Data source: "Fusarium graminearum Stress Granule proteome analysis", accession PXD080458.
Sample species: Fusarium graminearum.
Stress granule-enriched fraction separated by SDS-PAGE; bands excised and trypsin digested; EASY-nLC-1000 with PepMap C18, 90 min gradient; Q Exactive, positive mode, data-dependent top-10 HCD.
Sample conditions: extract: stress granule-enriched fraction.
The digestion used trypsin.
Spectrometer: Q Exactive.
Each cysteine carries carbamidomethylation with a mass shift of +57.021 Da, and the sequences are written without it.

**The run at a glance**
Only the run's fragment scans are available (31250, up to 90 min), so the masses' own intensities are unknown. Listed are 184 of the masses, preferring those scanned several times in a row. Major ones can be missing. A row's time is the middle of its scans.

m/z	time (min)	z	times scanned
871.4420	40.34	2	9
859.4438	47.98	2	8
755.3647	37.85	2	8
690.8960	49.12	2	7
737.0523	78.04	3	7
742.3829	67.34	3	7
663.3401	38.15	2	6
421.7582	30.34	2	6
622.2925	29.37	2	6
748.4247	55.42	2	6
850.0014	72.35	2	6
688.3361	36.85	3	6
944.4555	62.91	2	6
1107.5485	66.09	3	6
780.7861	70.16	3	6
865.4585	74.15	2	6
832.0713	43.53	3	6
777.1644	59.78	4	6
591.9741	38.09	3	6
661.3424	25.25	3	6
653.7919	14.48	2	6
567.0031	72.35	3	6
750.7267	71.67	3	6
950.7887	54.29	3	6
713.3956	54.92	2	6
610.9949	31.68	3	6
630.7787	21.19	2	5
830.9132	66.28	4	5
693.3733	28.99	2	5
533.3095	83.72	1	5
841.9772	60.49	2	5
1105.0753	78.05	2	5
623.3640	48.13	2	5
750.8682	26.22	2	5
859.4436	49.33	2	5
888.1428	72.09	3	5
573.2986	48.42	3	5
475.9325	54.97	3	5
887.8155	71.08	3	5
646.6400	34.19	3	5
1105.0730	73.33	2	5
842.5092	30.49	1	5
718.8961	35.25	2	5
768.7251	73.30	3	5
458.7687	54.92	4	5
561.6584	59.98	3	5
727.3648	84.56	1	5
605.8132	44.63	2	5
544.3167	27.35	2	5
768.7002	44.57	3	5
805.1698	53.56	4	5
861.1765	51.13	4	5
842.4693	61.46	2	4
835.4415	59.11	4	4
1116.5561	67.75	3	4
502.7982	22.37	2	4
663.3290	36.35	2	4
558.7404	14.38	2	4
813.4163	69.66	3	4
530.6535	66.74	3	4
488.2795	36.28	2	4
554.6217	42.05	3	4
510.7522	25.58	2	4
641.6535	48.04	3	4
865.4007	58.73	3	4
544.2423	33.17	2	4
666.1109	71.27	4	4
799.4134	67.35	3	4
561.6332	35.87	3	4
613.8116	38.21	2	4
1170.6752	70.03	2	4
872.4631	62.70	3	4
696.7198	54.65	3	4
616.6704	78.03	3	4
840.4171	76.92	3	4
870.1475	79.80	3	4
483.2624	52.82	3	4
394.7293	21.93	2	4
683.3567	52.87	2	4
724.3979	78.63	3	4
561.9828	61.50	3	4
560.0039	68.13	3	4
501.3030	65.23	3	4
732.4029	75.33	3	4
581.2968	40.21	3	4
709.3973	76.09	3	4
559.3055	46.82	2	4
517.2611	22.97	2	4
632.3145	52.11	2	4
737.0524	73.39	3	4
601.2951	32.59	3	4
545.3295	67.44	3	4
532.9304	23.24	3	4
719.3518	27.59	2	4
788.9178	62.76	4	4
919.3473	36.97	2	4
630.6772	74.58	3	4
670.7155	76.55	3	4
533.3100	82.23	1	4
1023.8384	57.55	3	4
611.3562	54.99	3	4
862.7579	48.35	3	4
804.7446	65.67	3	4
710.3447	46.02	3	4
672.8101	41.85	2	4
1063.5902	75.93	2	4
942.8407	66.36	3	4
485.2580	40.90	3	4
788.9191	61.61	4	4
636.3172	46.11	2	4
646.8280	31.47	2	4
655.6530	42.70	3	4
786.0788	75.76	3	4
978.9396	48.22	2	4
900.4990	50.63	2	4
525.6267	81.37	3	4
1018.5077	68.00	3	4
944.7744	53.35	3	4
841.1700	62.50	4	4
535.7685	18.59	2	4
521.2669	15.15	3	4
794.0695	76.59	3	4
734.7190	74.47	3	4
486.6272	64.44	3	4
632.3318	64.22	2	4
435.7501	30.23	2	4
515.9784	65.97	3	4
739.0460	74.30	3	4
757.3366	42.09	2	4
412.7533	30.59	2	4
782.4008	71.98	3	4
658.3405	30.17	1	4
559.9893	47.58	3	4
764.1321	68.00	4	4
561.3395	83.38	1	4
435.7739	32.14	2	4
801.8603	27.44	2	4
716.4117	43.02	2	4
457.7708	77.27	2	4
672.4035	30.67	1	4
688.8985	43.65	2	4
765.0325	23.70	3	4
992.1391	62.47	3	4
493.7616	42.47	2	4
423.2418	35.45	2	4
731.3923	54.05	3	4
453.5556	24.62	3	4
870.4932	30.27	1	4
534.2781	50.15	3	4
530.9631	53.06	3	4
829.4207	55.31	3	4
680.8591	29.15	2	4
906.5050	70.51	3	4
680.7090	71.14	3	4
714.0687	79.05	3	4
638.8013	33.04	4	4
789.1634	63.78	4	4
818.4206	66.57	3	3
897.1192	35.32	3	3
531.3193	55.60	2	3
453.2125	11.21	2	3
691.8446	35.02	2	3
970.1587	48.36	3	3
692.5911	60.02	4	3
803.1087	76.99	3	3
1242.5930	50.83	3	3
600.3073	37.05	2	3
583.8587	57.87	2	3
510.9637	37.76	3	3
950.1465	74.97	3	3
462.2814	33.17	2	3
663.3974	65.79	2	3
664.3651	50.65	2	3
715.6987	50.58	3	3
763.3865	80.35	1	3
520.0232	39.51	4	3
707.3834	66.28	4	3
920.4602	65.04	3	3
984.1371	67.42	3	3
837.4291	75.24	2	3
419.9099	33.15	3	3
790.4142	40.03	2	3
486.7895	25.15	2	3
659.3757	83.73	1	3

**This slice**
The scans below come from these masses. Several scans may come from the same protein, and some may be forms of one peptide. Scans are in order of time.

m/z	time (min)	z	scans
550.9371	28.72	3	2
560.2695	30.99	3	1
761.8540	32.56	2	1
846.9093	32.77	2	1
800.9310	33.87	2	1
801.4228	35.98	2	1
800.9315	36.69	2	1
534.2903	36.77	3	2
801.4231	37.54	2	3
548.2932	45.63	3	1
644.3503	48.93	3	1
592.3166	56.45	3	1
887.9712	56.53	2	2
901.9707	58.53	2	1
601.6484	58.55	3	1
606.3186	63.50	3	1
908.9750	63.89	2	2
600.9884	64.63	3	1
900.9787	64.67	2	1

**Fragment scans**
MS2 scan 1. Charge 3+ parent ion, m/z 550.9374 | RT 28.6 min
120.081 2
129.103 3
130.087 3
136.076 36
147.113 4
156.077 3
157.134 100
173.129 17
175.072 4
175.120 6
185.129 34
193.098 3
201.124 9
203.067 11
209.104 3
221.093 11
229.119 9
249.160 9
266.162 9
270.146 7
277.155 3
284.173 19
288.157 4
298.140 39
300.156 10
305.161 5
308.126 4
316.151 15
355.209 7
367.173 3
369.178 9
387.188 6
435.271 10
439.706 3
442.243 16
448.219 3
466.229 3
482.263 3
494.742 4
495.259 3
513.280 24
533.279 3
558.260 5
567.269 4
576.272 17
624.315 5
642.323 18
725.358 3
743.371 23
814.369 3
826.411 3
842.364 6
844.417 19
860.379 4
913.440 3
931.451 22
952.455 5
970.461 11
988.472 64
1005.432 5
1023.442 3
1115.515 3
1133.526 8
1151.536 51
What each peak is: y1+ +K (147.113), y2+ +H (284.173), y3+ +A (355.209), y4+ +S (442.243), y5+ +A (513.280), y6+ +E (642.323), y7+ +T (743.371), y8+ +T (844.417), y9+ +S (931.451), y9++ (466.229), y10+ +G (988.472), y10++ (494.742), y11+ +Y (1151.536), y11++ (576.272), b2+ +AL (185.129), b3+ +D (300.156), b4+ +S (387.188), y1-H2O+ (129.103), y1-NH3+ (130.087), y2-H2O+ (266.162), y6-H2O+ (624.315), y7-H2O+ (725.358), y8-H2O+ (826.411), y9-H2O+ (913.440), y10-H2O+ (970.461), y11-H2O+ (1133.526), y11-H2O++ (567.269), b4-H2O+ (369.178), b5-H2O+ (482.263), a2+ (157.134), internal-SI-CO (173.129), internal-DS-CO (175.072), internal-YG-CO (193.098), internal-SI (201.124), internal-DS (203.067), internal-AH (209.104), internal-YG (221.093), internal-LD (229.119), internal-IY-CO (249.160), internal-IY (277.155), internal-LDS-H2O (298.140), internal-YGS (308.126), internal-LDS (316.151), internal-ASAH (367.173), imm Y (136.076)
Shortlist:
#1 ALDSIYGSTTEASAHK (almost certain)
Source protein: Large ribosomal subunit protein uL4 C-terminal domain-containing protein (MDCFG202_LOCUS206396, A0A9N8NJJ1, Gibberella zeae)

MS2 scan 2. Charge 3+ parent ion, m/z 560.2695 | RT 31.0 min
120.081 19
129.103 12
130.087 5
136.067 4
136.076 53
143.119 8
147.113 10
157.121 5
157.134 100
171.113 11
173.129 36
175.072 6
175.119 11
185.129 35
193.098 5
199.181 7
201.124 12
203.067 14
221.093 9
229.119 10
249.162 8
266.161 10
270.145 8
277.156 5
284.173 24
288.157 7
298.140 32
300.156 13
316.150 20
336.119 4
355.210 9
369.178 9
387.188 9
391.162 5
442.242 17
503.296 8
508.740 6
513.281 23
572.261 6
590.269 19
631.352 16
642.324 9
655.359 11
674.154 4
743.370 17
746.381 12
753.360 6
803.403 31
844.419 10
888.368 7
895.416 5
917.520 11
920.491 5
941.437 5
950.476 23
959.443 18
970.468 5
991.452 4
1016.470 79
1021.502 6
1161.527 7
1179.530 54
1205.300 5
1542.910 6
Compared with scan 1, this peptide measures about 28.00 Da heavier. Recurring here: scan 1's y1+, y2+, y3+, y4+, y5+, y6+, y7+ and y8+. Shifted by that mass, divided by the ion's charge: scan 1's y9+ to 959.443, y10+ to 1016.470, y10++ to 508.740, y11+ to 1179.530, y11++ to 590.269.
What each peak is: y1+ +K (147.113), y2+ +H (284.173), y3+ +A (355.210), y4+ +S (442.242), y5+ +A (513.281), y6+ +E (642.324), y7+ +T (743.370), y8+ +T (844.419), y9+ +S(fo) (959.443), y10+ +G (1016.470), y10++ (508.740), y11+ +Y (1179.530), y11++ (590.269), b2+ +AL (185.129), b3+ +D (300.156), b4+ +S (387.188), y1-H2O+ (129.103), y1-NH3+ (130.087), y2-H2O+ (266.161), y9-H2O+ (941.437), y11-H2O+ (1161.527), b4-H2O+ (369.178), a2+ (157.134), internal-SI-CO (173.129), internal-DS-CO (175.072), internal-YG-CO (193.098), internal-SI (201.124), internal-DS (203.067), internal-YG (221.093), internal-LD (229.119), internal-IY-CO (249.162), internal-IY (277.156), internal-LDS-H2O (298.140), internal-LDS (316.150), internal-YGS(fo) (336.119), imm Y (136.076)
Shortlist:
#1 ALDSIYGS(fo)TTEASAHK (highly likely)
Source protein: Large ribosomal subunit protein uL4 C-terminal domain-containing protein (MDCFG202_LOCUS206396, A0A9N8NJJ1, Gibberella zeae)

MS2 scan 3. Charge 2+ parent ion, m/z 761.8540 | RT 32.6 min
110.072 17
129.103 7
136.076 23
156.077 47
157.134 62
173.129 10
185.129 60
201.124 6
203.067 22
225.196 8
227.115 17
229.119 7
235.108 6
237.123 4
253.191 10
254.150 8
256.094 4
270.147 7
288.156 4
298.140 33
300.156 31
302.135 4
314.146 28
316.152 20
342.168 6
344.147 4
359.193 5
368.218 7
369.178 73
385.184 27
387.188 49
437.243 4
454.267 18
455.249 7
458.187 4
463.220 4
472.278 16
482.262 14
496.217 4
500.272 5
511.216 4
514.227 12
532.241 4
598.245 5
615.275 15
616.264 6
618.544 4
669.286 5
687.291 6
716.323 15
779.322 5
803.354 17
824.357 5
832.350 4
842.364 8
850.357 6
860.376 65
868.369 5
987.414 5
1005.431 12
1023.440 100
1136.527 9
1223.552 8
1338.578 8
Relative to scan 1, the neutral mass is about 128.10 Da lighter. Recurring here: scan 1's b2+, b3+ and b4+. Shifted by that mass: that scan's y2+ to 156.077 (y1+ here), y3+ to 227.115 (y2+ here), y4+ to 314.146 (y3+ here), y5+ to 385.184 (y4+ here), y6+ to 514.227 (y5+ here).
What each peak is: y1+ +H (156.077), y2+ +A (227.115), y3+ +S (314.146), y4+ +A (385.184), y5+ +E (514.227), y6+ +T (615.275), y7+ +T (716.323), y8+ +S (803.354), y9+ +G (860.376), y10+ +Y (1023.440), y11+ +I (1136.527), y12+ +S (1223.552), y13+ +D (1338.578), b2+ +AL (185.129), b3+ +D (300.156), b4+ +S (387.188), b5+ +I (500.272), y5-H2O+ (496.217), y9-H2O+ (842.364), y10-H2O+ (1005.431), b4-H2O+ (369.178), b5-H2O+ (482.262), a2+ (157.134), a4+ (359.193), a5+ (472.278), internal-SI-CO (173.129), internal-SI (201.124), internal-DS (203.067), internal-LD (229.119), internal-LDS-H2O (298.140), internal-TEA (302.135), internal-LDS (316.152), imm H (110.072), imm Y (136.076)
Shortlist:
#1 ALDSIYGSTTEASAH (almost certain)
Source protein: Large ribosomal subunit protein uL4 C-terminal domain-containing protein (MDCFG202_LOCUS206396, A0A9N8NJJ1, Gibberella zeae)

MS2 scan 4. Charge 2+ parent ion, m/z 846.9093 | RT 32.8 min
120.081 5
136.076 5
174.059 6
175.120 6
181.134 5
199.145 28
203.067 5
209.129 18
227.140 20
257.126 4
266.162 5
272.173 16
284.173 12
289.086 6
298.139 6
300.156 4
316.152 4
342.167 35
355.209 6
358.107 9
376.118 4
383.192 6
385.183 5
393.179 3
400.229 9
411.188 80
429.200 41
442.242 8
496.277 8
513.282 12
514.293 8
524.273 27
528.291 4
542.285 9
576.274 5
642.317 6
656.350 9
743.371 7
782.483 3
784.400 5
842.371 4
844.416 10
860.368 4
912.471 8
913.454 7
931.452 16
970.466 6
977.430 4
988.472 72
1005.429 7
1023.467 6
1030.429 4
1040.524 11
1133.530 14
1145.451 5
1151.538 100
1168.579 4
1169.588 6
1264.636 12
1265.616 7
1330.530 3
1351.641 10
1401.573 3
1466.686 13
Against scan 1, the neutral mass is about 42.01 Da heavier. The peaks in common include that scan's y5+, y6+, y7+, y8+, y9+, y10+, y11+ and y11++. Shifted by that mass: scan 1's b2+ to 227.140, b3+ to 342.167, b4+ to 429.200.
What each peak is: y2+ +HK (284.173), y3+ +A (355.209), y4+ +S (442.242), y5+ +A (513.282), y6+ +E (642.317), y7+ +T (743.371), y8+ +T (844.416), y9+ +S (931.452), y10+ +G (988.472), y11+ +Y (1151.538), y11++ (576.274), y13+ +SI (1351.641), y14+ +D (1466.686), b2+ +(ac)-AL (227.140), b3+ +D (342.167), b4+ +S (429.200), b5+ +I (542.285), y2-H2O+ (266.162), y10-H2O+ (970.466), y11-H2O+ (1133.530), b2-H2O+ (209.129), b4-H2O+ (411.188), b5-H2O+ (524.273), a2+ (199.145), a5+ (514.293), internal-DS (203.067), internal-LDS-H2O (298.139), internal-LDS (316.152), imm Y (136.076)
Shortlist:
#1 (ac)-ALDSIYGSTTEASAHK (highly likely)
Source protein: Large ribosomal subunit protein uL4 C-terminal domain-containing protein (MDCFG202_LOCUS206396, A0A9N8NJJ1, Gibberella zeae)

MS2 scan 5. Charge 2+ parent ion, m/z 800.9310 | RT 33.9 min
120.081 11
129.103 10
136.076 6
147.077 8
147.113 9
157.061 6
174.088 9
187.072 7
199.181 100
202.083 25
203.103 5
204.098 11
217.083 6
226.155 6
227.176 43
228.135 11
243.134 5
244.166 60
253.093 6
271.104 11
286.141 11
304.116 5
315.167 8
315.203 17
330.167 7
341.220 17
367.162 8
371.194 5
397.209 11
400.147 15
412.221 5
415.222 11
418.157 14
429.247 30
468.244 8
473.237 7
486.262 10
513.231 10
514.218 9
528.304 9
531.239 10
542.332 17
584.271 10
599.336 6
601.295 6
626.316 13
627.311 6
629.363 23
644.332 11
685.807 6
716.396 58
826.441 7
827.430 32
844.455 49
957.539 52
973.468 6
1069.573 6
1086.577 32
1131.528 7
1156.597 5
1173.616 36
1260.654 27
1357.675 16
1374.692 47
What each peak is: y1+ +K (147.113), y2+ +P (244.166), y3+ +A (315.203), y4+ +N (429.247), y5+ +I (542.332), y6+ +S (629.363), y7+ +S (716.396), y8+ +Q (844.455), y9+ +I (957.539), y10+ +E (1086.577), y11+ +S (1173.616), y12+ +S (1260.654), y13+ +N (1374.692), b2+ +LI (227.176), b3+ +N (341.220), b6+ +SSE (644.332), y1-H2O+ (129.103), y2-H2O+ (226.155), y4-NH3+ (412.221), y8-H2O+ (826.441), y8-NH3+ (827.430), y11-NH3+ (1156.597), b6-H2O+ (626.316), a2+ (199.181), internal-NS-CO (174.088), internal-NS (202.083), internal-SE (217.083), internal-IN (228.135), internal-EI (243.134), internal-SSE (304.116), internal-INS (315.167), internal-SEI (330.167), internal-EIQ (371.194), internal-NSSE (418.157)
Shortlist:
#1 LINSSEIQSSINAPK (almost certain)
Source protein: Large ribosomal subunit protein uL4 C-terminal domain-containing protein (MDCFG202_LOCUS206396, A0A9N8NJJ1, Gibberella zeae)

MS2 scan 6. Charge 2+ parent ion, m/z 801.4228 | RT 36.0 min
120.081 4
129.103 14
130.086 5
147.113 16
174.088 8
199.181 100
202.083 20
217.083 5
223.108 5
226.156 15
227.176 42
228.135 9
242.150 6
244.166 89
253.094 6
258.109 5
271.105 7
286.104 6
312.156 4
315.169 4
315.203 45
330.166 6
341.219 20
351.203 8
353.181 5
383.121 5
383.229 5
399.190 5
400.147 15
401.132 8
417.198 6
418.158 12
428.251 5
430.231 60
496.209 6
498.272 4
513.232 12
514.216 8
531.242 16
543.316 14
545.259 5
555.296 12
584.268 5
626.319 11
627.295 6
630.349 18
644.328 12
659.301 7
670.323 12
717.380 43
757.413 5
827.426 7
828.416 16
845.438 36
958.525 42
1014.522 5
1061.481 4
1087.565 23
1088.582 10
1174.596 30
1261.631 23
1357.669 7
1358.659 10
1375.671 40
Compared with scan 5, this peptide measures about 0.98 Da heavier. Recurring here: that scan's b2+, b3+, b6+, y1+, y2+ and y3+. Moved by the same mass: scan 5's y4+ to 430.231, y5+ to 543.316, y6+ to 630.349, y7+ to 717.380, y8+ to 845.438.
What each peak is: y1+ +K (147.113), y2+ +P (244.166), y3+ +A (315.203), y4+ +N(deam) (430.231), y5+ +I (543.316), y6+ +S (630.349), y7+ +S (717.380), y8+ +Q (845.438), y9+ +I (958.525), y10+ +E (1087.565), y11+ +S (1174.596), y12+ +S (1261.631), y13+ +N (1375.671), b2+ +LI (227.176), b3+ +N (341.219), b4+ +S (428.251), b6+ +SE (644.328), b7+ +I (757.413), y1-H2O+ (129.103), y1-NH3+ (130.086), y2-H2O+ (226.156), y8-H2O+ (827.426), y8-NH3+ (828.416), y13-H2O+ (1357.669), b6-H2O+ (626.319), b6-NH3+ (627.295), a2+ (199.181), internal-NS-CO (174.088), internal-NS (202.083), internal-SE (217.083), internal-IN (228.135), internal-IQ (242.150), internal-SEI-H2O (312.156), internal-INS (315.169), internal-SEI (330.166), internal-SSEI (417.198), internal-NSSE (418.158)
Shortlist:
#1 LINSSEIQSSIN(deam)APK (almost certain)
Source protein: Large ribosomal subunit protein uL4 C-terminal domain-containing protein (MDCFG202_LOCUS206396, A0A9N8NJJ1, Gibberella zeae)

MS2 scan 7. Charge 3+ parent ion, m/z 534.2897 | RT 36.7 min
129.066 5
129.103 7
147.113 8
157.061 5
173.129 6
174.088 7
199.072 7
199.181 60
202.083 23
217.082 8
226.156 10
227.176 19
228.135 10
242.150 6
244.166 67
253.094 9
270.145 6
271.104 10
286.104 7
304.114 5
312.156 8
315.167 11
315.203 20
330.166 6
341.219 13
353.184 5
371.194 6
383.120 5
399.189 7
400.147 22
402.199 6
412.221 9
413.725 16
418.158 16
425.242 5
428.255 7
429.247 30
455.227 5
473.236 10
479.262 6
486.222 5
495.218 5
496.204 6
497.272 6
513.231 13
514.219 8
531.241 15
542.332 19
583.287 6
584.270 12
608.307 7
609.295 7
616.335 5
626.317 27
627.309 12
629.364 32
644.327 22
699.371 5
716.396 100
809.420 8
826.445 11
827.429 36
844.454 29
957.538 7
The same neutral mass as scan 5, in a different charge state, but 3 min later. Shared peaks include scan 5's y2+, y3+, y4+, y5+, y6+, y7+, y8+ and y9+.
What each peak is: y1+ +K (147.113), y2+ +P (244.166), y3+ +A (315.203), y4+ +N (429.247), y5+ +I (542.332), y6+ +S (629.364), y7+ +S (716.396), y8+ +Q (844.454), y9+ +I (957.538), b2+ +LI (227.176), b3+ +N (341.219), b4+ +S (428.255), b6+ +SE (644.327), y1-H2O+ (129.103), y2-H2O+ (226.156), y4-NH3+ (412.221), y7-NH3+ (699.371), y8-H2O+ (826.445), y8-NH3+ (827.429), y8-H2O++ (413.725), b5-H2O+ (497.272), b6-H2O+ (626.317), a2+ (199.181), a6+ (616.335), internal-NS-CO (174.088), internal-SE-H2O (199.072), internal-NS (202.083), internal-SE (217.082), internal-IN (228.135), internal-IQ (242.150), internal-SSE-H2O (286.104), internal-SSE (304.114), internal-SEI-H2O (312.156), internal-INS (315.167), internal-SEI (330.166), internal-EIQ-H2O (353.184), internal-EIQ (371.194), internal-INSS (402.199), internal-NSSE (418.158)
Shortlist:
#1 LINSSEIQSSINAPK (almost certain)
Source protein: Large ribosomal subunit protein uL4 C-terminal domain-containing protein (MDCFG202_LOCUS206396, A0A9N8NJJ1, Gibberella zeae)

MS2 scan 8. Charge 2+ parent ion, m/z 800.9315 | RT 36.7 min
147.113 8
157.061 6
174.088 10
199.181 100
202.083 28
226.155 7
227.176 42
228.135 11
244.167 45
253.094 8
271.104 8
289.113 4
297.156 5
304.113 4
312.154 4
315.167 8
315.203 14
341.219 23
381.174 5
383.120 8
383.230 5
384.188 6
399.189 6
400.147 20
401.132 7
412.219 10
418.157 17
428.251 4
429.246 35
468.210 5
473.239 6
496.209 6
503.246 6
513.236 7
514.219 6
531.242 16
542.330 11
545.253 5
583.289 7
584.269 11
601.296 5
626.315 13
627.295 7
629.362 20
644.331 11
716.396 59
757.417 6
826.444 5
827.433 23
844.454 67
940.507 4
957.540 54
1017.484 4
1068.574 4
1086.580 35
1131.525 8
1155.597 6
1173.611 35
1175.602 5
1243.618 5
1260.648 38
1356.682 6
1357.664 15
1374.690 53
The same precursor as scan 5, but 3 min later. Recurring here: that scan's y6+, y7+, y8+, y9+, y10+, y11+, y12+ and y13+.
What each peak is: y1+ +K (147.113), y2+ +P (244.167), y3+ +A (315.203), y4+ +N (429.246), y5+ +I (542.330), y6+ +S (629.362), y7+ +S (716.396), y8+ +Q (844.454), y9+ +I (957.540), y10+ +E (1086.580), y11+ +S (1173.611), y12+ +S (1260.648), y13+ +N (1374.690), b2+ +LI (227.176), b3+ +N (341.219), b4+ +S (428.251), b6+ +SE (644.331), b7+ +I (757.417), y2-H2O+ (226.155), y4-NH3+ (412.219), y8-H2O+ (826.444), y8-NH3+ (827.433), y9-NH3+ (940.507), y10-H2O+ (1068.574), y12-NH3+ (1243.618), y13-H2O+ (1356.682), y13-NH3+ (1357.664), b6-H2O+ (626.315), b6-NH3+ (627.295), b11-NH3+ (1155.597), a2+ (199.181), internal-NS-CO (174.088), internal-NS (202.083), internal-IN (228.135), internal-NSS-H2O (271.104), internal-NSS (289.113), internal-INS-H2O (297.156), internal-SSE (304.113), internal-INS (315.167), internal-NSSE (418.157)
Shortlist:
#1 LINSSEIQSSINAPK (almost certain)
Source protein: Large ribosomal subunit protein uL4 C-terminal domain-containing protein (MDCFG202_LOCUS206396, A0A9N8NJJ1, Gibberella zeae)

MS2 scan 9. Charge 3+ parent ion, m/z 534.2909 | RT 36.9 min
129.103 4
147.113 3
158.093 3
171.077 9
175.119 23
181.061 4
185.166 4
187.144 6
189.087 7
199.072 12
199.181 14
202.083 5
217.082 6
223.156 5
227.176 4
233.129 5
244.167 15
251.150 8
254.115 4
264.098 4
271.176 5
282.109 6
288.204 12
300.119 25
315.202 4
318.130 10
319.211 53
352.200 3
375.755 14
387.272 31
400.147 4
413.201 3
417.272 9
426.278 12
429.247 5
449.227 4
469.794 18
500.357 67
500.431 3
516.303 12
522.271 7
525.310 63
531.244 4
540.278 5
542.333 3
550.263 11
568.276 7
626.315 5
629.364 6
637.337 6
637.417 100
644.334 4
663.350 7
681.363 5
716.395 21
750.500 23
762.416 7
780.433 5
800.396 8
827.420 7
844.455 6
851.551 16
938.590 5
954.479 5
The same neutral mass as scan 8, at another charge and at about the same time. The peaks in common include scan 8's y1+, y2+, y3+, y4+, y5+, y6+, y7+ and y8+.
What each peak is: y1+ +K (147.113), y2+ +P (244.167), y3+ +A (315.202), y4+ +N (429.247), y5+ +I (542.333), y6+ +S (629.364), y7+ +S (716.395), y8+ +Q (844.455), b2+ +LI (227.176), b6+ (644.334), y1-H2O+ (129.103), y5-NH3+ (525.310), y8-NH3+ (827.420), b6-H2O+ (626.315), b9-H2O+ (954.479), a2+ (199.181)
Shortlist:
#1 LINSSEIQSSINAPK (almost certain)
Source protein: Large ribosomal subunit protein uL4 C-terminal domain-containing protein (MDCFG202_LOCUS206396, A0A9N8NJJ1, Gibberella zeae)

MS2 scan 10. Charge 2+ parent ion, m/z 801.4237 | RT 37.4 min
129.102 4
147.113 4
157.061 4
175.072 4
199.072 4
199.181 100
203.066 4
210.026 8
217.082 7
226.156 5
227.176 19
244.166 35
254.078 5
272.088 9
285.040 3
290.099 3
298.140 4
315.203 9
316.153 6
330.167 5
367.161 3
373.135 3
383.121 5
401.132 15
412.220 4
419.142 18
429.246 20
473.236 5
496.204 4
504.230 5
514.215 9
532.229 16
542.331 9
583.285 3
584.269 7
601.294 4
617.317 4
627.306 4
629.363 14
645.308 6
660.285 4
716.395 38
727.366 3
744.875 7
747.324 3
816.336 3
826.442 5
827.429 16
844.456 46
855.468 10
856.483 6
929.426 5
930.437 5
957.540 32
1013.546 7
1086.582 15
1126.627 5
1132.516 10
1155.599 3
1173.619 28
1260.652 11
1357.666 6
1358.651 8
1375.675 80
Same precursor as scan 6. A modification may sit on another residue here, which would move the fragments between the two sites. The peaks in common include scan 6's b2+, y1+, y2+, y3+ and y13+.
What each peak is: y1+ +K (147.113), y2+ +P (244.166), y3+ +A (315.203), y4+ +N (429.246), y5+ +I (542.331), y6+ +S (629.363), y7+ +S (716.395), y8+ +Q (844.456), y9+ +I (957.540), y10+ +E (1086.582), y12+ +SS (1260.652), y13+ +N(deam) (1375.675), b2+ +LI (227.176), b6+ (645.308), y1-H2O+ (129.102), y2-H2O+ (226.156), y4-NH3+ (412.220), y8-H2O+ (826.442), y8-NH3+ (827.429), y13-H2O+ (1357.666), y13-NH3+ (1358.651), b6-H2O+ (627.306), b11-H2O+ (1155.599), a2+ (199.181), a6+ (617.317), internal-SS-H2O (157.061), internal-SS (175.072), internal-SE-H2O (199.072), internal-N(deam)S (203.066), internal-SE (217.082), internal-N(deam)SS-H2O (272.088), internal-N(deam)SS (290.099), internal-IN(deam)S-H2O (298.140), internal-IN(deam)S (316.153), internal-SEI (330.167), internal-N(deam)SSE (419.142)
Shortlist:
#1 LIN(deam)SSEIQSSINAPK (almost certain)
Source protein: Large ribosomal subunit protein uL4 C-terminal domain-containing protein (MDCFG202_LOCUS206396, A0A9N8NJJ1, Gibberella zeae)

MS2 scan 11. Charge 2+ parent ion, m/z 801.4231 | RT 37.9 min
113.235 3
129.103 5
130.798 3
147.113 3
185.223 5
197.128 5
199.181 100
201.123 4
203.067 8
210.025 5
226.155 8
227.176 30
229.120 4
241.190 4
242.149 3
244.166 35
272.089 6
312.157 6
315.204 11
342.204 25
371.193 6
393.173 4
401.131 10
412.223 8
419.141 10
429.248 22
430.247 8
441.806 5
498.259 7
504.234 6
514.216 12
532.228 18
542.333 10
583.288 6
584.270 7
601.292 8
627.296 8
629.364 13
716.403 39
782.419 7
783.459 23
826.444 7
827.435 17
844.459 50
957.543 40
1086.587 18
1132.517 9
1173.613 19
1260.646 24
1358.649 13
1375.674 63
The same precursor as scan 6, but 2 min later. A modification may sit on another residue here, which would move the fragments between the two sites. Shared peaks include that scan's b2+, y1+, y2+, y3+ and y13+.
What each peak is: y1+ +K (147.113), y2+ +P (244.166), y3+ +A (315.204), y4+ +N (429.248), y5+ +I (542.333), y6+ +S (629.364), y7+ +S (716.403), y8+ +Q (844.459), y9+ +I (957.543), y10+ +E (1086.587), y12+ +SS (1260.646), y13+ +N(deam) (1375.674), b2+ +LI (227.176), b3+ +N(deam) (342.204), b11+ (1173.613), y1-H2O+ (129.103), y2-H2O+ (226.155), y4-NH3+ (412.223), y8-H2O+ (826.444), y8-NH3+ (827.435), y13-NH3+ (1358.649), b5-H2O+ (498.259), b6-H2O+ (627.296), a2+ (199.181), internal-SI (201.123), internal-N(deam)S (203.067), internal-IN(deam) (229.120), internal-IQ (242.149), internal-EIQ (371.193), internal-N(deam)SSE (419.141)
Shortlist:
#1 LIN(deam)SSEIQSSINAPK (almost certain)
Source protein: Large ribosomal subunit protein uL4 C-terminal domain-containing protein (MDCFG202_LOCUS206396, A0A9N8NJJ1, Gibberella zeae)

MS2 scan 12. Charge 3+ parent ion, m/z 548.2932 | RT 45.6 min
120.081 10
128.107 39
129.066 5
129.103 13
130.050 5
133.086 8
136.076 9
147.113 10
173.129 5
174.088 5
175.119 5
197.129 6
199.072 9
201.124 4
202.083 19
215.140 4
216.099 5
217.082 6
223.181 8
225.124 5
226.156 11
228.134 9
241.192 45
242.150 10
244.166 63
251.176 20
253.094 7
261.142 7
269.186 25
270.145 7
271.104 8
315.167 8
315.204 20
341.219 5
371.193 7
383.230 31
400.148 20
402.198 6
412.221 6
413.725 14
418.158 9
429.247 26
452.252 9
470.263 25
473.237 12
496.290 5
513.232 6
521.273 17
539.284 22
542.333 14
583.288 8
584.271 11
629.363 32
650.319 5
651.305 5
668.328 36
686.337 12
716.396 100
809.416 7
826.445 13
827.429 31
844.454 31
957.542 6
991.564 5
Against scan 9, this peptide measures about 42.01 Da heavier. Recurring here: scan 9's y1+, y2+, y3+, y4+, y5+, y6+, y7+ and y8+. Moved by the same mass: that scan's b2+ to 269.186, b6+ to 686.337.
What each peak is: y1+ +K (147.113), y2+ +P (244.166), y3+ +A (315.204), y4+ +N (429.247), y5+ +I (542.333), y6+ +S (629.363), y7+ +S (716.396), y8+ +Q (844.454), y9+ +I (957.542), b2+ +(ac)-LI (269.186), b3+ +N (383.230), b4+ +S (470.263), b6+ +SE (686.337), y1-H2O+ (129.103), y2-H2O+ (226.156), y4-NH3+ (412.221), y8-H2O+ (826.445), y8-NH3+ (827.429), y8-H2O++ (413.725), b2-H2O+ (251.176), b4-H2O+ (452.252), b5-H2O+ (539.284), b6-H2O+ (668.328), a1+ (128.107), a2+ (241.192), internal-SI-CO (173.129), internal-NS-CO (174.088), internal-SE-H2O (199.072), internal-SI (201.124), internal-NS (202.083), internal-QS (216.099), internal-SE (217.082), internal-IN (228.134), internal-IQ (242.150), internal-INS (315.167), internal-EIQ (371.193), internal-INSS (402.198), internal-NSSE (418.158)
Shortlist:
#1 (ac)-LINSSEIQSSINAPK (highly likely)
Source protein: Large ribosomal subunit protein uL4 C-terminal domain-containing protein (MDCFG202_LOCUS206396, A0A9N8NJJ1, Gibberella zeae)

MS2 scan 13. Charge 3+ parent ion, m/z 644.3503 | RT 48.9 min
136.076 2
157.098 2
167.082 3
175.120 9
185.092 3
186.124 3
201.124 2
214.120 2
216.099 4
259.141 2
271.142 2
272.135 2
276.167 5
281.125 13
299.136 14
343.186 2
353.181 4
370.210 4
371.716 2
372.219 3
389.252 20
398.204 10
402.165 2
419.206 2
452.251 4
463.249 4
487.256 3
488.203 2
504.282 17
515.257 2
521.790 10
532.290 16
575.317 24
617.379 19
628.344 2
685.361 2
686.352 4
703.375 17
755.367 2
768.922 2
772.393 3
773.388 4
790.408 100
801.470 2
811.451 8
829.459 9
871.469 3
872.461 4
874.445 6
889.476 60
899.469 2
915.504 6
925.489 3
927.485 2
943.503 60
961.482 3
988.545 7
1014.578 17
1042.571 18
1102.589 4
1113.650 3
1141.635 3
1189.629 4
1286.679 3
What each peak is: y1+ +R (175.120), y2+ +T (276.167), y3+ +L (389.252), y4+ +D (504.282), y5+ +A (575.317), y6+ +Q (703.375), y7+ +S (790.408), y8+ +V (889.476), y9+ +V (988.545), y10+ +N (1102.589), y11+ +S (1189.629), y12+ +P (1286.679), b2+ +RD (272.135), b3+ +F (419.206), b4+ +L (532.290), b6++ +LP (371.716), b7+ +S (829.459), b8+ +N (943.503), b9+ +V (1042.571), b9++ (521.790), b10+ +V (1141.635), y2-NH3+ (259.141), y3-H2O++ (186.124), y4-NH3+ (487.256), y6-H2O+ (685.361), y6-NH3+ (686.352), y6-H2O++ (343.186), y7-H2O+ (772.393), y7-NH3+ (773.388), y8-H2O+ (871.469), b5-NH3+ (628.344), b7-H2O+ (811.451), b8-H2O+ (925.489), b8-H2O++ (463.249), a8+ (915.504), a9+ (1014.578), a10+ (1113.650), internal-PS-CO (157.098), internal-PS-H2O (167.082), internal-PS (185.092), internal-NV (214.120), internal-SQ (216.099), internal-PSN-H2O (281.125), internal-PSN (299.136), internal-PSNV (398.204), internal-SQAD (402.165)
Shortlist:
#1 RDFLLPSNVVSQADLTR (almost certain)
Source protein: Large ribosomal subunit protein uL4 C-terminal domain-containing protein (MDCFG202_LOCUS206396, A0A9N8NJJ1, Gibberella zeae)

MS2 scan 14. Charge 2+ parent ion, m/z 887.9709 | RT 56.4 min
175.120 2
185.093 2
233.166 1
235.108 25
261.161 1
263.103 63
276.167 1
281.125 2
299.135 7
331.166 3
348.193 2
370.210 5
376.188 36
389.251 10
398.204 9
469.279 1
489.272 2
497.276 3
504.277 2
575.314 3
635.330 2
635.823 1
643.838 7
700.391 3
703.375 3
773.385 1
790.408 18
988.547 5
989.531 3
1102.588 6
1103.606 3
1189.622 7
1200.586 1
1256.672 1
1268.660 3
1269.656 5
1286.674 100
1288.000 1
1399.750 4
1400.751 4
Against scan 13, this peptide measures about 156.10 Da lighter. Recurring here: scan 13's y4+, y5+, y6+, y7+, y9+, y10+, y11+ and y12+. Shifted by that mass: that scan's b3+ to 263.103 (b2+ here), b4+ to 376.188 (b3+ here).
What each peak is: y1+ +R (175.120), y2+ +T (276.167), y3+ +L (389.251), y4+ +D (504.277), y5+ +A (575.314), y6+ +Q (703.375), y7+ +S (790.408), y9+ +VV (988.547), y10+ +N (1102.588), y11+ +S (1189.622), y12+ +P (1286.674), y12++ (643.838), y13+ +L (1399.750), b2+ +DF (263.103), b3+ +L (376.188), b4+ +L (489.272), y7-NH3+ (773.385), y12-H2O+ (1268.660), y12-NH3+ (1269.656), y12-NH3++ (635.330), a2+ (235.108), a3+ (348.193), internal-PS (185.093), internal-FL-CO (233.166), internal-FL (261.161), internal-PSN-H2O (281.125), internal-PSN (299.135), internal-PSNV (398.204), internal-PSNVV (497.276), y13+ 13C (1400.751)
Shortlist:
#1 DFLLPSNVVSQADLTR (almost certain)
Source protein: Large ribosomal subunit protein uL4 C-terminal domain-containing protein (MDCFG202_LOCUS206396, A0A9N8NJJ1, Gibberella zeae)

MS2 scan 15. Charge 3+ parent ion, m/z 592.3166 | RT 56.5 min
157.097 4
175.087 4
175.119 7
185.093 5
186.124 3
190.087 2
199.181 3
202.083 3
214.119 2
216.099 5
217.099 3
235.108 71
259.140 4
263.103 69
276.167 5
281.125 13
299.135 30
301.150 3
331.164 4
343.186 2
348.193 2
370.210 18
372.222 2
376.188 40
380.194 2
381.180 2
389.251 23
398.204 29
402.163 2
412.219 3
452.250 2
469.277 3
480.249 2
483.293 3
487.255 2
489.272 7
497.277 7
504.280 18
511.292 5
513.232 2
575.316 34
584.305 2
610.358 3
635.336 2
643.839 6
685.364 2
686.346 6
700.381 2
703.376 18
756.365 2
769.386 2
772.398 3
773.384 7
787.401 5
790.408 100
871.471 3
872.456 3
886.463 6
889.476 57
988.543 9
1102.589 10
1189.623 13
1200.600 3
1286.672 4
The same neutral mass as scan 14, at another charge and at about the same time. Recurring here: scan 14's y5+, y6+, y7+, y9+, y10+, y11+, y12+ and y12++.
What each peak is: y1+ +R (175.119), y2+ +T (276.167), y3+ +L (389.251), y4+ +D (504.280), y5+ +A (575.316), y6+ +Q (703.376), y7+ +S (790.408), y8+ +V (889.476), y9+ +V (988.543), y10+ +N (1102.589), y11+ +S (1189.623), y12+ +P (1286.672), y12++ (643.839), y13++ +L (700.381), b2+ +DF (263.103), b3+ +L (376.188), b4+ +L (489.272), b7+ +PSN (787.401), b8+ +V (886.463), y2-NH3+ (259.140), y3-NH3+ (372.222), y3-H2O++ (186.124), y4-NH3+ (487.255), y6-H2O+ (685.364), y6-NH3+ (686.346), y6-H2O++ (343.186), y7-H2O+ (772.398), y7-NH3+ (773.384), y8-H2O+ (871.471), y8-NH3+ (872.456), b7-H2O+ (769.386), a2+ (235.108), a3+ (348.193), internal-PS-CO (157.097), internal-PS (185.093), internal-SN (202.083), internal-NV (214.119), internal-SQ (216.099), internal-PSN-H2O (281.125), internal-PSN (299.135), internal-SNV (301.150), internal-PSNV (398.204), internal-SQAD (402.163), internal-LPSN (412.219), internal-PSNVV (497.277), internal-PSNVVS (584.305)
Shortlist:
#1 DFLLPSNVVSQADLTR (almost certain)
Source protein: Large ribosomal subunit protein uL4 C-terminal domain-containing protein (MDCFG202_LOCUS206396, A0A9N8NJJ1, Gibberella zeae)

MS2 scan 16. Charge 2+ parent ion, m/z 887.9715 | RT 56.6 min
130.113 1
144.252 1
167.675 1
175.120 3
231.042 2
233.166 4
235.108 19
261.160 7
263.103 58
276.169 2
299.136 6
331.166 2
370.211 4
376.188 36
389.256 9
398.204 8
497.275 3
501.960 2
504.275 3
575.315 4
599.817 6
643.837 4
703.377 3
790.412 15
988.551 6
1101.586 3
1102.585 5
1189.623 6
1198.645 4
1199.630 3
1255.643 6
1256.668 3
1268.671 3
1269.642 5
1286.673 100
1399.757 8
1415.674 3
The same neutral mass as scan 15, in a different charge state and at about the same time. The peaks in common include scan 15's y5+, y6+, y7+, y9+, y10+, y11+, y12+ and y12++.
What each peak is: y1+ +R (175.120), y2+ +T (276.169), y3+ +L (389.256), y4+ +D (504.275), y5+ +A (575.315), y6+ +Q (703.377), y7+ +S (790.412), y9+ +VV (988.551), y10+ +N (1102.585), y11+ +S (1189.623), y12+ +P (1286.673), y12++ (643.837), y13+ +L (1399.757), b2+ +DF (263.103), b3+ +L (376.188), y12-H2O+ (1268.671), y12-NH3+ (1269.642), a2+ (235.108), internal-FL-CO (233.166), internal-FL (261.160), internal-PSN (299.136), internal-PSNV (398.204), internal-PSNVV (497.275)
Shortlist:
#1 DFLLPSNVVSQADLTR (almost certain)
Source protein: Large ribosomal subunit protein uL4 C-terminal domain-containing protein (MDCFG202_LOCUS206396, A0A9N8NJJ1, Gibberella zeae)

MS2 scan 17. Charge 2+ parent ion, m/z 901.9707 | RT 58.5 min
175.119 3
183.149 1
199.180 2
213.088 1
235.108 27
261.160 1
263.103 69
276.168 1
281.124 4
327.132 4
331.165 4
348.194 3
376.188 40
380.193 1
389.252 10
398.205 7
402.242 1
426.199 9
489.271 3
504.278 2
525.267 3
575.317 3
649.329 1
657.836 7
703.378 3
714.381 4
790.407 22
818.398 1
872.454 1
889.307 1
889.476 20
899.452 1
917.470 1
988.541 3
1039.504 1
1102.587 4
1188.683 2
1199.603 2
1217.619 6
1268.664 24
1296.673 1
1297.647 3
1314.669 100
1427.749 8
Against scan 16, this peptide measures about 28.00 Da heavier. The peaks in common include that scan's y2+, y3+, y4+, y5+, y6+, y7+, y9+ and y10+. Moved by the same mass, divided by the ion's charge: that scan's y11+ to 1217.619, y12+ to 1314.669, y12++ to 657.836, y13+ to 1427.749.
What each peak is: y1+ +R (175.119), y2+ +T (276.168), y3+ +L (389.252), y4+ +D (504.278), y5+ +A (575.317), y6+ +Q (703.378), y7+ +S (790.407), y8+ +V (889.476), y9+ +V (988.541), y10+ +N (1102.587), y11+ +S(fo) (1217.619), y12+ +P (1314.669), y12++ (657.836), y13+ +L (1427.749), y13++ (714.381), b2+ +DF (263.103), b3+ +L (376.188), b4+ +L (489.271), y8-NH3+ (872.454), y11-H2O+ (1199.603), y12-NH3+ (1297.647), y12-NH3++ (649.329), a2+ (235.108), a3+ (348.194), internal-PS(fo) (213.088), internal-FL (261.160), internal-PS(fo)N (327.132), internal-PS(fo)NV (426.199), internal-PS(fo)NVV (525.267)
Shortlist:
#1 DFLLPS(fo)NVVSQADLTR (highly likely)
Source protein: Large ribosomal subunit protein uL4 C-terminal domain-containing protein (MDCFG202_LOCUS206396, A0A9N8NJJ1, Gibberella zeae)

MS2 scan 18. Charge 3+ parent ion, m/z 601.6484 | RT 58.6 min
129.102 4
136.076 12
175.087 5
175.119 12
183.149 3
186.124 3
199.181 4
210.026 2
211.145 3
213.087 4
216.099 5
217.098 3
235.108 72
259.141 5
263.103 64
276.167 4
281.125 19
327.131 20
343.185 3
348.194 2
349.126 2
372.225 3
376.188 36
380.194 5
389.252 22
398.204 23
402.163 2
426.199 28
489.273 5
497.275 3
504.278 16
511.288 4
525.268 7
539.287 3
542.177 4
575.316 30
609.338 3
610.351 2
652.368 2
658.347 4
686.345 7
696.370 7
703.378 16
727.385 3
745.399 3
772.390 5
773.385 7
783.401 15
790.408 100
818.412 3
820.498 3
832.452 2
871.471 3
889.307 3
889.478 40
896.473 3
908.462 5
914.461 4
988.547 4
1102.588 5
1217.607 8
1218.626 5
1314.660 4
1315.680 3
Same neutral mass as scan 17, in a different charge state and at about the same time. The peaks in common include that scan's y5+, y6+, y7+, y8+, y9+, y10+, y11+ and y12+.
What each peak is: y1+ +R (175.119), y2+ +T (276.167), y3+ +L (389.252), y4+ +D (504.278), y5+ +A (575.316), y6+ +Q (703.378), y7+ +S (790.408), y8+ +V (889.478), y9+ +V (988.547), y10+ +N (1102.588), y11+ +S(fo) (1217.607), y12+ +P (1314.660), b2+ +DF (263.103), b3+ +L (376.188), b4+ +L (489.273), b8+ (914.461), y2-NH3+ (259.141), y3-NH3+ (372.225), y3-H2O++ (186.124), y6-NH3+ (686.345), y6-H2O++ (343.185), y7-H2O+ (772.390), y7-NH3+ (773.385), y8-H2O+ (871.471), a2+ (235.108), a3+ (348.194), internal-LP-CO (183.149), internal-LP (211.145), internal-PS(fo) (213.087), internal-SQ (216.099), internal-PS(fo)N (327.131), internal-SQAD (402.163), internal-PS(fo)NV (426.199), internal-PS(fo)NVV (525.268)
Shortlist:
#1 DFLLPS(fo)NVVSQADLTR (highly likely)
Source protein: Large ribosomal subunit protein uL4 C-terminal domain-containing protein (MDCFG202_LOCUS206396, A0A9N8NJJ1, Gibberella zeae)

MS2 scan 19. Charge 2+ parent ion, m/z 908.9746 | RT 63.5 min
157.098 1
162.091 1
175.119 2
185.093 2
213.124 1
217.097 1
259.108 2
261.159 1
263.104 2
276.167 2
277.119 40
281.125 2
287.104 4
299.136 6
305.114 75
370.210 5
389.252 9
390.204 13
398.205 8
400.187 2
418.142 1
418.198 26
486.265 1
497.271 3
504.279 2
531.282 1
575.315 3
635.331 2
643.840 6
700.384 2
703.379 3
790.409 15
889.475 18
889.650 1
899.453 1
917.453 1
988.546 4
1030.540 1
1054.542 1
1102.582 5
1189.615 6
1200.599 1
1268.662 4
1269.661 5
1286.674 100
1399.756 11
Relative to scan 16, the neutral mass is about 42.01 Da heavier. Recurring here: scan 16's y6+, y7+, y9+, y10+, y11+, y12+, y12++ and y13+. Moved by the same mass: scan 16's b2+ to 305.114, b3+ to 418.198.
What each peak is: y1+ +R (175.119), y2+ +T (276.167), y3+ +L (389.252), y4+ +D (504.279), y5+ +A (575.315), y6+ +Q (703.379), y7+ +S (790.409), y8+ +V (889.475), y9+ +V (988.546), y10+ +N (1102.582), y11+ +S (1189.615), y12+ +P (1286.674), y12++ (643.840), y13+ +L (1399.756), y13++ (700.384), b2+ +(ac)-DF (305.114), b3+ +L (418.198), b4+ +L (531.282), y4-H2O+ (486.265), y12-H2O+ (1268.662), y12-NH3++ (635.331), b2-H2O+ (287.104), b3-H2O+ (400.187), a2+ (277.119), a3+ (390.204), internal-PS-CO (157.098), internal-PS (185.093), internal-FL (261.159), internal-PSN-H2O (281.125), internal-PSN (299.136), internal-PSNV (398.205), internal-PSNVV (497.271), y12-H2O+ 13C (1269.661)
Shortlist:
#1 (ac)-DFLLPSNVVSQADLTR (more likely than not)
Source protein: Large ribosomal subunit protein uL4 C-terminal domain-containing protein (MDCFG202_LOCUS206396, A0A9N8NJJ1, Gibberella zeae), if the peptide is right

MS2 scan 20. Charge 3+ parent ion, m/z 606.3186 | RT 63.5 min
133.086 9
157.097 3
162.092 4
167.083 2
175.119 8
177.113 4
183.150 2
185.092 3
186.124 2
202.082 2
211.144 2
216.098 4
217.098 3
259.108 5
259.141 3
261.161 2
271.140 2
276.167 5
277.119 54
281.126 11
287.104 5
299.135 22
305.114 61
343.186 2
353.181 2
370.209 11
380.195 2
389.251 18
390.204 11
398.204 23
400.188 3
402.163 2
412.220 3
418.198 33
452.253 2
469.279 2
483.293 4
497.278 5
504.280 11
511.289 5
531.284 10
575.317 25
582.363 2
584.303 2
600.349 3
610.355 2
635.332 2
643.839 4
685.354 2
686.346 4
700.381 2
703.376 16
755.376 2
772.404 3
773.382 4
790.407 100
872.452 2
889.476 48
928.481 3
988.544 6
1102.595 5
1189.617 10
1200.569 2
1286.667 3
Against scan 16, this peptide measures about 42.01 Da heavier. The peaks in common include scan 16's y5+, y6+, y7+, y9+, y10+, y11+, y12+ and y12++. Shifted by that mass: scan 16's b2+ to 305.114, b3+ to 418.198.
What each peak is: y1+ +R (175.119), y2+ +T (276.167), y3+ +L (389.251), y4+ +D (504.280), y5+ +A (575.317), y6+ +Q (703.376), y7+ +S (790.407), y8+ +V (889.476), y9+ +V (988.544), y10+ +N (1102.595), y11+ +S (1189.617), y12+ +P (1286.667), y12++ (643.839), y13++ +L (700.381), b2+ +(ac)-DF (305.114), b3+ +L (418.198), b4+ +L (531.284), b8+ (928.481), y2-NH3+ (259.141), y3-H2O++ (186.124), y6-NH3+ (686.346), y6-H2O++ (343.186), y7-H2O+ (772.404), y7-NH3+ (773.382), y8-NH3+ (872.452), y12-NH3++ (635.332), b2-H2O+ (287.104), b3-H2O+ (400.188), a2+ (277.119), a3+ (390.204), internal-PS-CO (157.097), internal-PS-H2O (167.083), internal-LP-CO (183.150), internal-PS (185.092), internal-SN (202.082), internal-LP (211.144), internal-SQ (216.098), internal-FL (261.161), internal-PSN-H2O (281.126), internal-PSN (299.135), internal-PSNV (398.204), internal-SQAD (402.163), internal-LPSN (412.220), internal-PSNVVS (584.303)
Shortlist:
#1 (ac)-DFLLPSNVVSQADLTR (more likely than not)
Source protein: Large ribosomal subunit protein uL4 C-terminal domain-containing protein (MDCFG202_LOCUS206396, A0A9N8NJJ1, Gibberella zeae), if the peptide is right

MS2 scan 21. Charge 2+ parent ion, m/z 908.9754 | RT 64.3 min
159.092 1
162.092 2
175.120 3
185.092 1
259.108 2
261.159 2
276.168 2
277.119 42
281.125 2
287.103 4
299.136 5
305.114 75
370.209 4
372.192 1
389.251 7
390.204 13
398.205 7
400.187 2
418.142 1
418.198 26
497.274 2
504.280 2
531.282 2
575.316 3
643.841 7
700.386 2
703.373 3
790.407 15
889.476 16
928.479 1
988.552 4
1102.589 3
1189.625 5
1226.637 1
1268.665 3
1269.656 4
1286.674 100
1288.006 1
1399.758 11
Compared with scan 16, this peptide measures about 42.01 Da heavier. Shared peaks include that scan's y6+, y7+, y9+, y10+, y11+, y12+, y12++ and y13+. Shifted by that mass: scan 16's b2+ to 305.114, b3+ to 418.198.
What each peak is: y1+ +R (175.120), y2+ +T (276.168), y3+ +L (389.251), y4+ +D (504.280), y5+ +A (575.316), y6+ +Q (703.373), y7+ +S (790.407), y8+ +V (889.476), y9+ +V (988.552), y10+ +N (1102.589), y11+ +S (1189.625), y12+ +P (1286.674), y12++ (643.841), y13+ +L (1399.758), y13++ (700.386), b2+ +(ac)-DF (305.114), b3+ +L (418.198), b4+ +L (531.282), b8+ (928.479), y12-H2O+ (1268.665), y12-NH3+ (1269.656), b2-H2O+ (287.103), b3-H2O+ (400.187), a2+ (277.119), a3+ (390.204), internal-PS (185.092), internal-FL (261.159), internal-PSN-H2O (281.125), internal-PSN (299.136), internal-PSNV (398.205), internal-PSNVV (497.274)
Shortlist:
#1 (ac)-DFLLPSNVVSQADLTR (more likely than not)
Source protein: Large ribosomal subunit protein uL4 C-terminal domain-containing protein (MDCFG202_LOCUS206396, A0A9N8NJJ1, Gibberella zeae), if the peptide is right

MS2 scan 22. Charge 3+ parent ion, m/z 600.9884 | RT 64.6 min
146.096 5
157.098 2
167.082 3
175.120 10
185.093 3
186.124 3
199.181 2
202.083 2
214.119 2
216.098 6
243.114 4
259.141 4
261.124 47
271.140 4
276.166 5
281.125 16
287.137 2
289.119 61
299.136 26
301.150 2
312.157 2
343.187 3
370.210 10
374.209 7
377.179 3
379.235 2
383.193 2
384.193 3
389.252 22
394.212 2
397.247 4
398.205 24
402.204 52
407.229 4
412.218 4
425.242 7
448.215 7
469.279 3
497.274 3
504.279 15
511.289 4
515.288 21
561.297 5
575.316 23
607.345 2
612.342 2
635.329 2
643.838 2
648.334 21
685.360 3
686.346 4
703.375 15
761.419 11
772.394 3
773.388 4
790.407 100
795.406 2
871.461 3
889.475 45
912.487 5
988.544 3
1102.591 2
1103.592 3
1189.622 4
Compared with scan 16, the neutral mass is about 26.01 Da heavier. Recurring here: scan 16's y4+, y5+, y6+, y7+, y9+, y10+, y11+ and y12++. Moved by the same mass: scan 16's b2+ to 289.119, b3+ to 402.204.
What each peak is: y1+ +R (175.120), y2+ +T (276.166), y3+ +L (389.252), y4+ +D (504.279), y5+ +A (575.316), y6+ +Q (703.375), y7+ +S (790.407), y8+ +V (889.475), y9+ +V (988.544), y10+ +N (1102.591), y11+ +S (1189.622), y12++ +P (643.838), b2+ +(+26)-DF (289.119), b3+ +L (402.204), b4+ +L (515.288), b5+ +P (612.342), b8+ +SNV (912.487), y2-NH3+ (259.141), y3-H2O++ (186.124), y6-H2O+ (685.360), y6-NH3+ (686.346), y6-H2O++ (343.187), y7-H2O+ (772.394), y7-NH3+ (773.388), y8-H2O+ (871.461), y12-NH3++ (635.329), b3-H2O+ (384.193), b4-H2O+ (497.274), b7-H2O+ (795.406), a2+ (261.124), a3+ (374.209), internal-PS-CO (157.098), internal-PS-H2O (167.082), internal-PS (185.093), internal-SN (202.083), internal-NV (214.119), internal-SQ (216.098), internal-PSN-H2O (281.125), internal-SQA (287.137), internal-PSN (299.136), internal-SNV (301.150), internal-PSNV (398.205), internal-LPSN (412.218), y10+ 13C (1103.592)
Shortlist:
#1 (+26)-DFLLPSNVVSQADLTR (highly likely)
Source protein: Large ribosomal subunit protein uL4 C-terminal domain-containing protein (MDCFG202_LOCUS206396, A0A9N8NJJ1, Gibberella zeae)

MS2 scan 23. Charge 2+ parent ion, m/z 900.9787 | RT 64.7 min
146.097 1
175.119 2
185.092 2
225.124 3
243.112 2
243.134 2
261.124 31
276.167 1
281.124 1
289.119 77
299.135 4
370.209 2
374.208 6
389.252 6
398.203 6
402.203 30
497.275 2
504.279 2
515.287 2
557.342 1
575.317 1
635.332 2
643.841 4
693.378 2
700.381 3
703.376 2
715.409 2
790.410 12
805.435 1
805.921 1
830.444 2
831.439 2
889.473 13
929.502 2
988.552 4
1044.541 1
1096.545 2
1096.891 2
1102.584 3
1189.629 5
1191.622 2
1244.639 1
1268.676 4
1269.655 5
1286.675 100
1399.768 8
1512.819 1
Same neutral mass as scan 22, at another charge and at about the same time. Recurring here: that scan's y5+, y6+, y7+, y8+, y9+, y10+, y11+ and y12++.
What each peak is: y1+ +R (175.119), y2+ +T (276.167), y3+ +L (389.252), y4+ +D (504.279), y5+ +A (575.317), y6+ +Q (703.376), y7+ +S (790.410), y8+ +V (889.473), y9+ +V (988.552), y10+ +N (1102.584), y11+ +S (1189.629), y12+ +P (1286.675), y12++ (643.841), y13+ +L (1399.768), y13++ (700.381), b2+ +(+26)-DF (289.119), b3+ +L (402.203), b4+ +L (515.287), y12-H2O+ (1268.676), y12-NH3+ (1269.655), y12-NH3++ (635.332), b4-H2O+ (497.275), a2+ (261.124), a3+ (374.208), internal-PS (185.092), internal-PSN-H2O (281.124), internal-PSN (299.135), internal-PSNV (398.203)
Shortlist:
#1 (+26)-DFLLPSNVVSQADLTR (more likely than not)
Source protein: Large ribosomal subunit protein uL4 C-terminal domain-containing protein (MDCFG202_LOCUS206396, A0A9N8NJJ1, Gibberella zeae), if the peptide is right

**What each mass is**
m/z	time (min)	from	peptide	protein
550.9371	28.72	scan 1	ALDSIYGSTTEASAHK	Large ribosomal subunit protein uL4 C-terminal domain-containing protein (A0A9N8NJJ1)
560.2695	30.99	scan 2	ALDSIYGS(fo)TTEASAHK	Large ribosomal subunit protein uL4 C-terminal domain-containing protein (A0A9N8NJJ1)
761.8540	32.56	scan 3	ALDSIYGSTTEASAH	Large ribosomal subunit protein uL4 C-terminal domain-containing protein (A0A9N8NJJ1)
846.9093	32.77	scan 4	(ac)-ALDSIYGSTTEASAHK	Large ribosomal subunit protein uL4 C-terminal domain-containing protein (A0A9N8NJJ1)
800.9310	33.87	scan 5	LINSSEIQSSINAPK	Large ribosomal subunit protein uL4 C-terminal domain-containing protein (A0A9N8NJJ1)
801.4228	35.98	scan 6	LINSSEIQSSIN(deam)APK	Large ribosomal subunit protein uL4 C-terminal domain-containing protein (A0A9N8NJJ1)
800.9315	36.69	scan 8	LINSSEIQSSINAPK	Large ribosomal subunit protein uL4 C-terminal domain-containing protein (A0A9N8NJJ1)
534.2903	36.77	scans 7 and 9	LINSSEIQSSINAPK	Large ribosomal subunit protein uL4 C-terminal domain-containing protein (A0A9N8NJJ1)
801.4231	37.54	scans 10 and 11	LIN(deam)SSEIQSSINAPK	Large ribosomal subunit protein uL4 C-terminal domain-containing protein (A0A9N8NJJ1)
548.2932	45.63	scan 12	(ac)-LINSSEIQSSINAPK	Large ribosomal subunit protein uL4 C-terminal domain-containing protein (A0A9N8NJJ1)
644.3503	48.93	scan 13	RDFLLPSNVVSQADLTR	Large ribosomal subunit protein uL4 C-terminal domain-containing protein (A0A9N8NJJ1)
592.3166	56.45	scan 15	DFLLPSNVVSQADLTR	Large ribosomal subunit protein uL4 C-terminal domain-containing protein (A0A9N8NJJ1)
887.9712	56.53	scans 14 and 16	DFLLPSNVVSQADLTR	Large ribosomal subunit protein uL4 C-terminal domain-containing protein (A0A9N8NJJ1)
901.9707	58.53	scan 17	DFLLPS(fo)NVVSQADLTR	Large ribosomal subunit protein uL4 C-terminal domain-containing protein (A0A9N8NJJ1)
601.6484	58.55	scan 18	DFLLPS(fo)NVVSQADLTR	Large ribosomal subunit protein uL4 C-terminal domain-containing protein (A0A9N8NJJ1)
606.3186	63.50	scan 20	(ac)-DFLLPSNVVSQADLTR (uncertain)	Large ribosomal subunit protein uL4 C-terminal domain-containing protein (A0A9N8NJJ1), if the peptide is right
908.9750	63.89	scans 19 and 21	(ac)-DFLLPSNVVSQADLTR (uncertain)	Large ribosomal subunit protein uL4 C-terminal domain-containing protein (A0A9N8NJJ1), if the peptide is right
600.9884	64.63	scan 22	(+26)-DFLLPSNVVSQADLTR	Large ribosomal subunit protein uL4 C-terminal domain-containing protein (A0A9N8NJJ1)
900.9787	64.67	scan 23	(+26)-DFLLPSNVVSQADLTR (uncertain)	Large ribosomal subunit protein uL4 C-terminal domain-containing protein (A0A9N8NJJ1), if the peptide is right

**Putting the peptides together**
- Scans 1, 2, 3, 4, 5, 6, 7, 8, 9, 10, 11, 12, 13, 14, 15, 16, 17, 18 and 22: 5 peptides of Large ribosomal subunit protein uL4 C-terminal domain-containing protein (MDCFG202_LOCUS206396, A0A9N8NJJ1, Gibberella zeae). These scans cover residues 1346-1393 of its 1434 residues. Scans 19, 20, 21 and 23 may belong here too.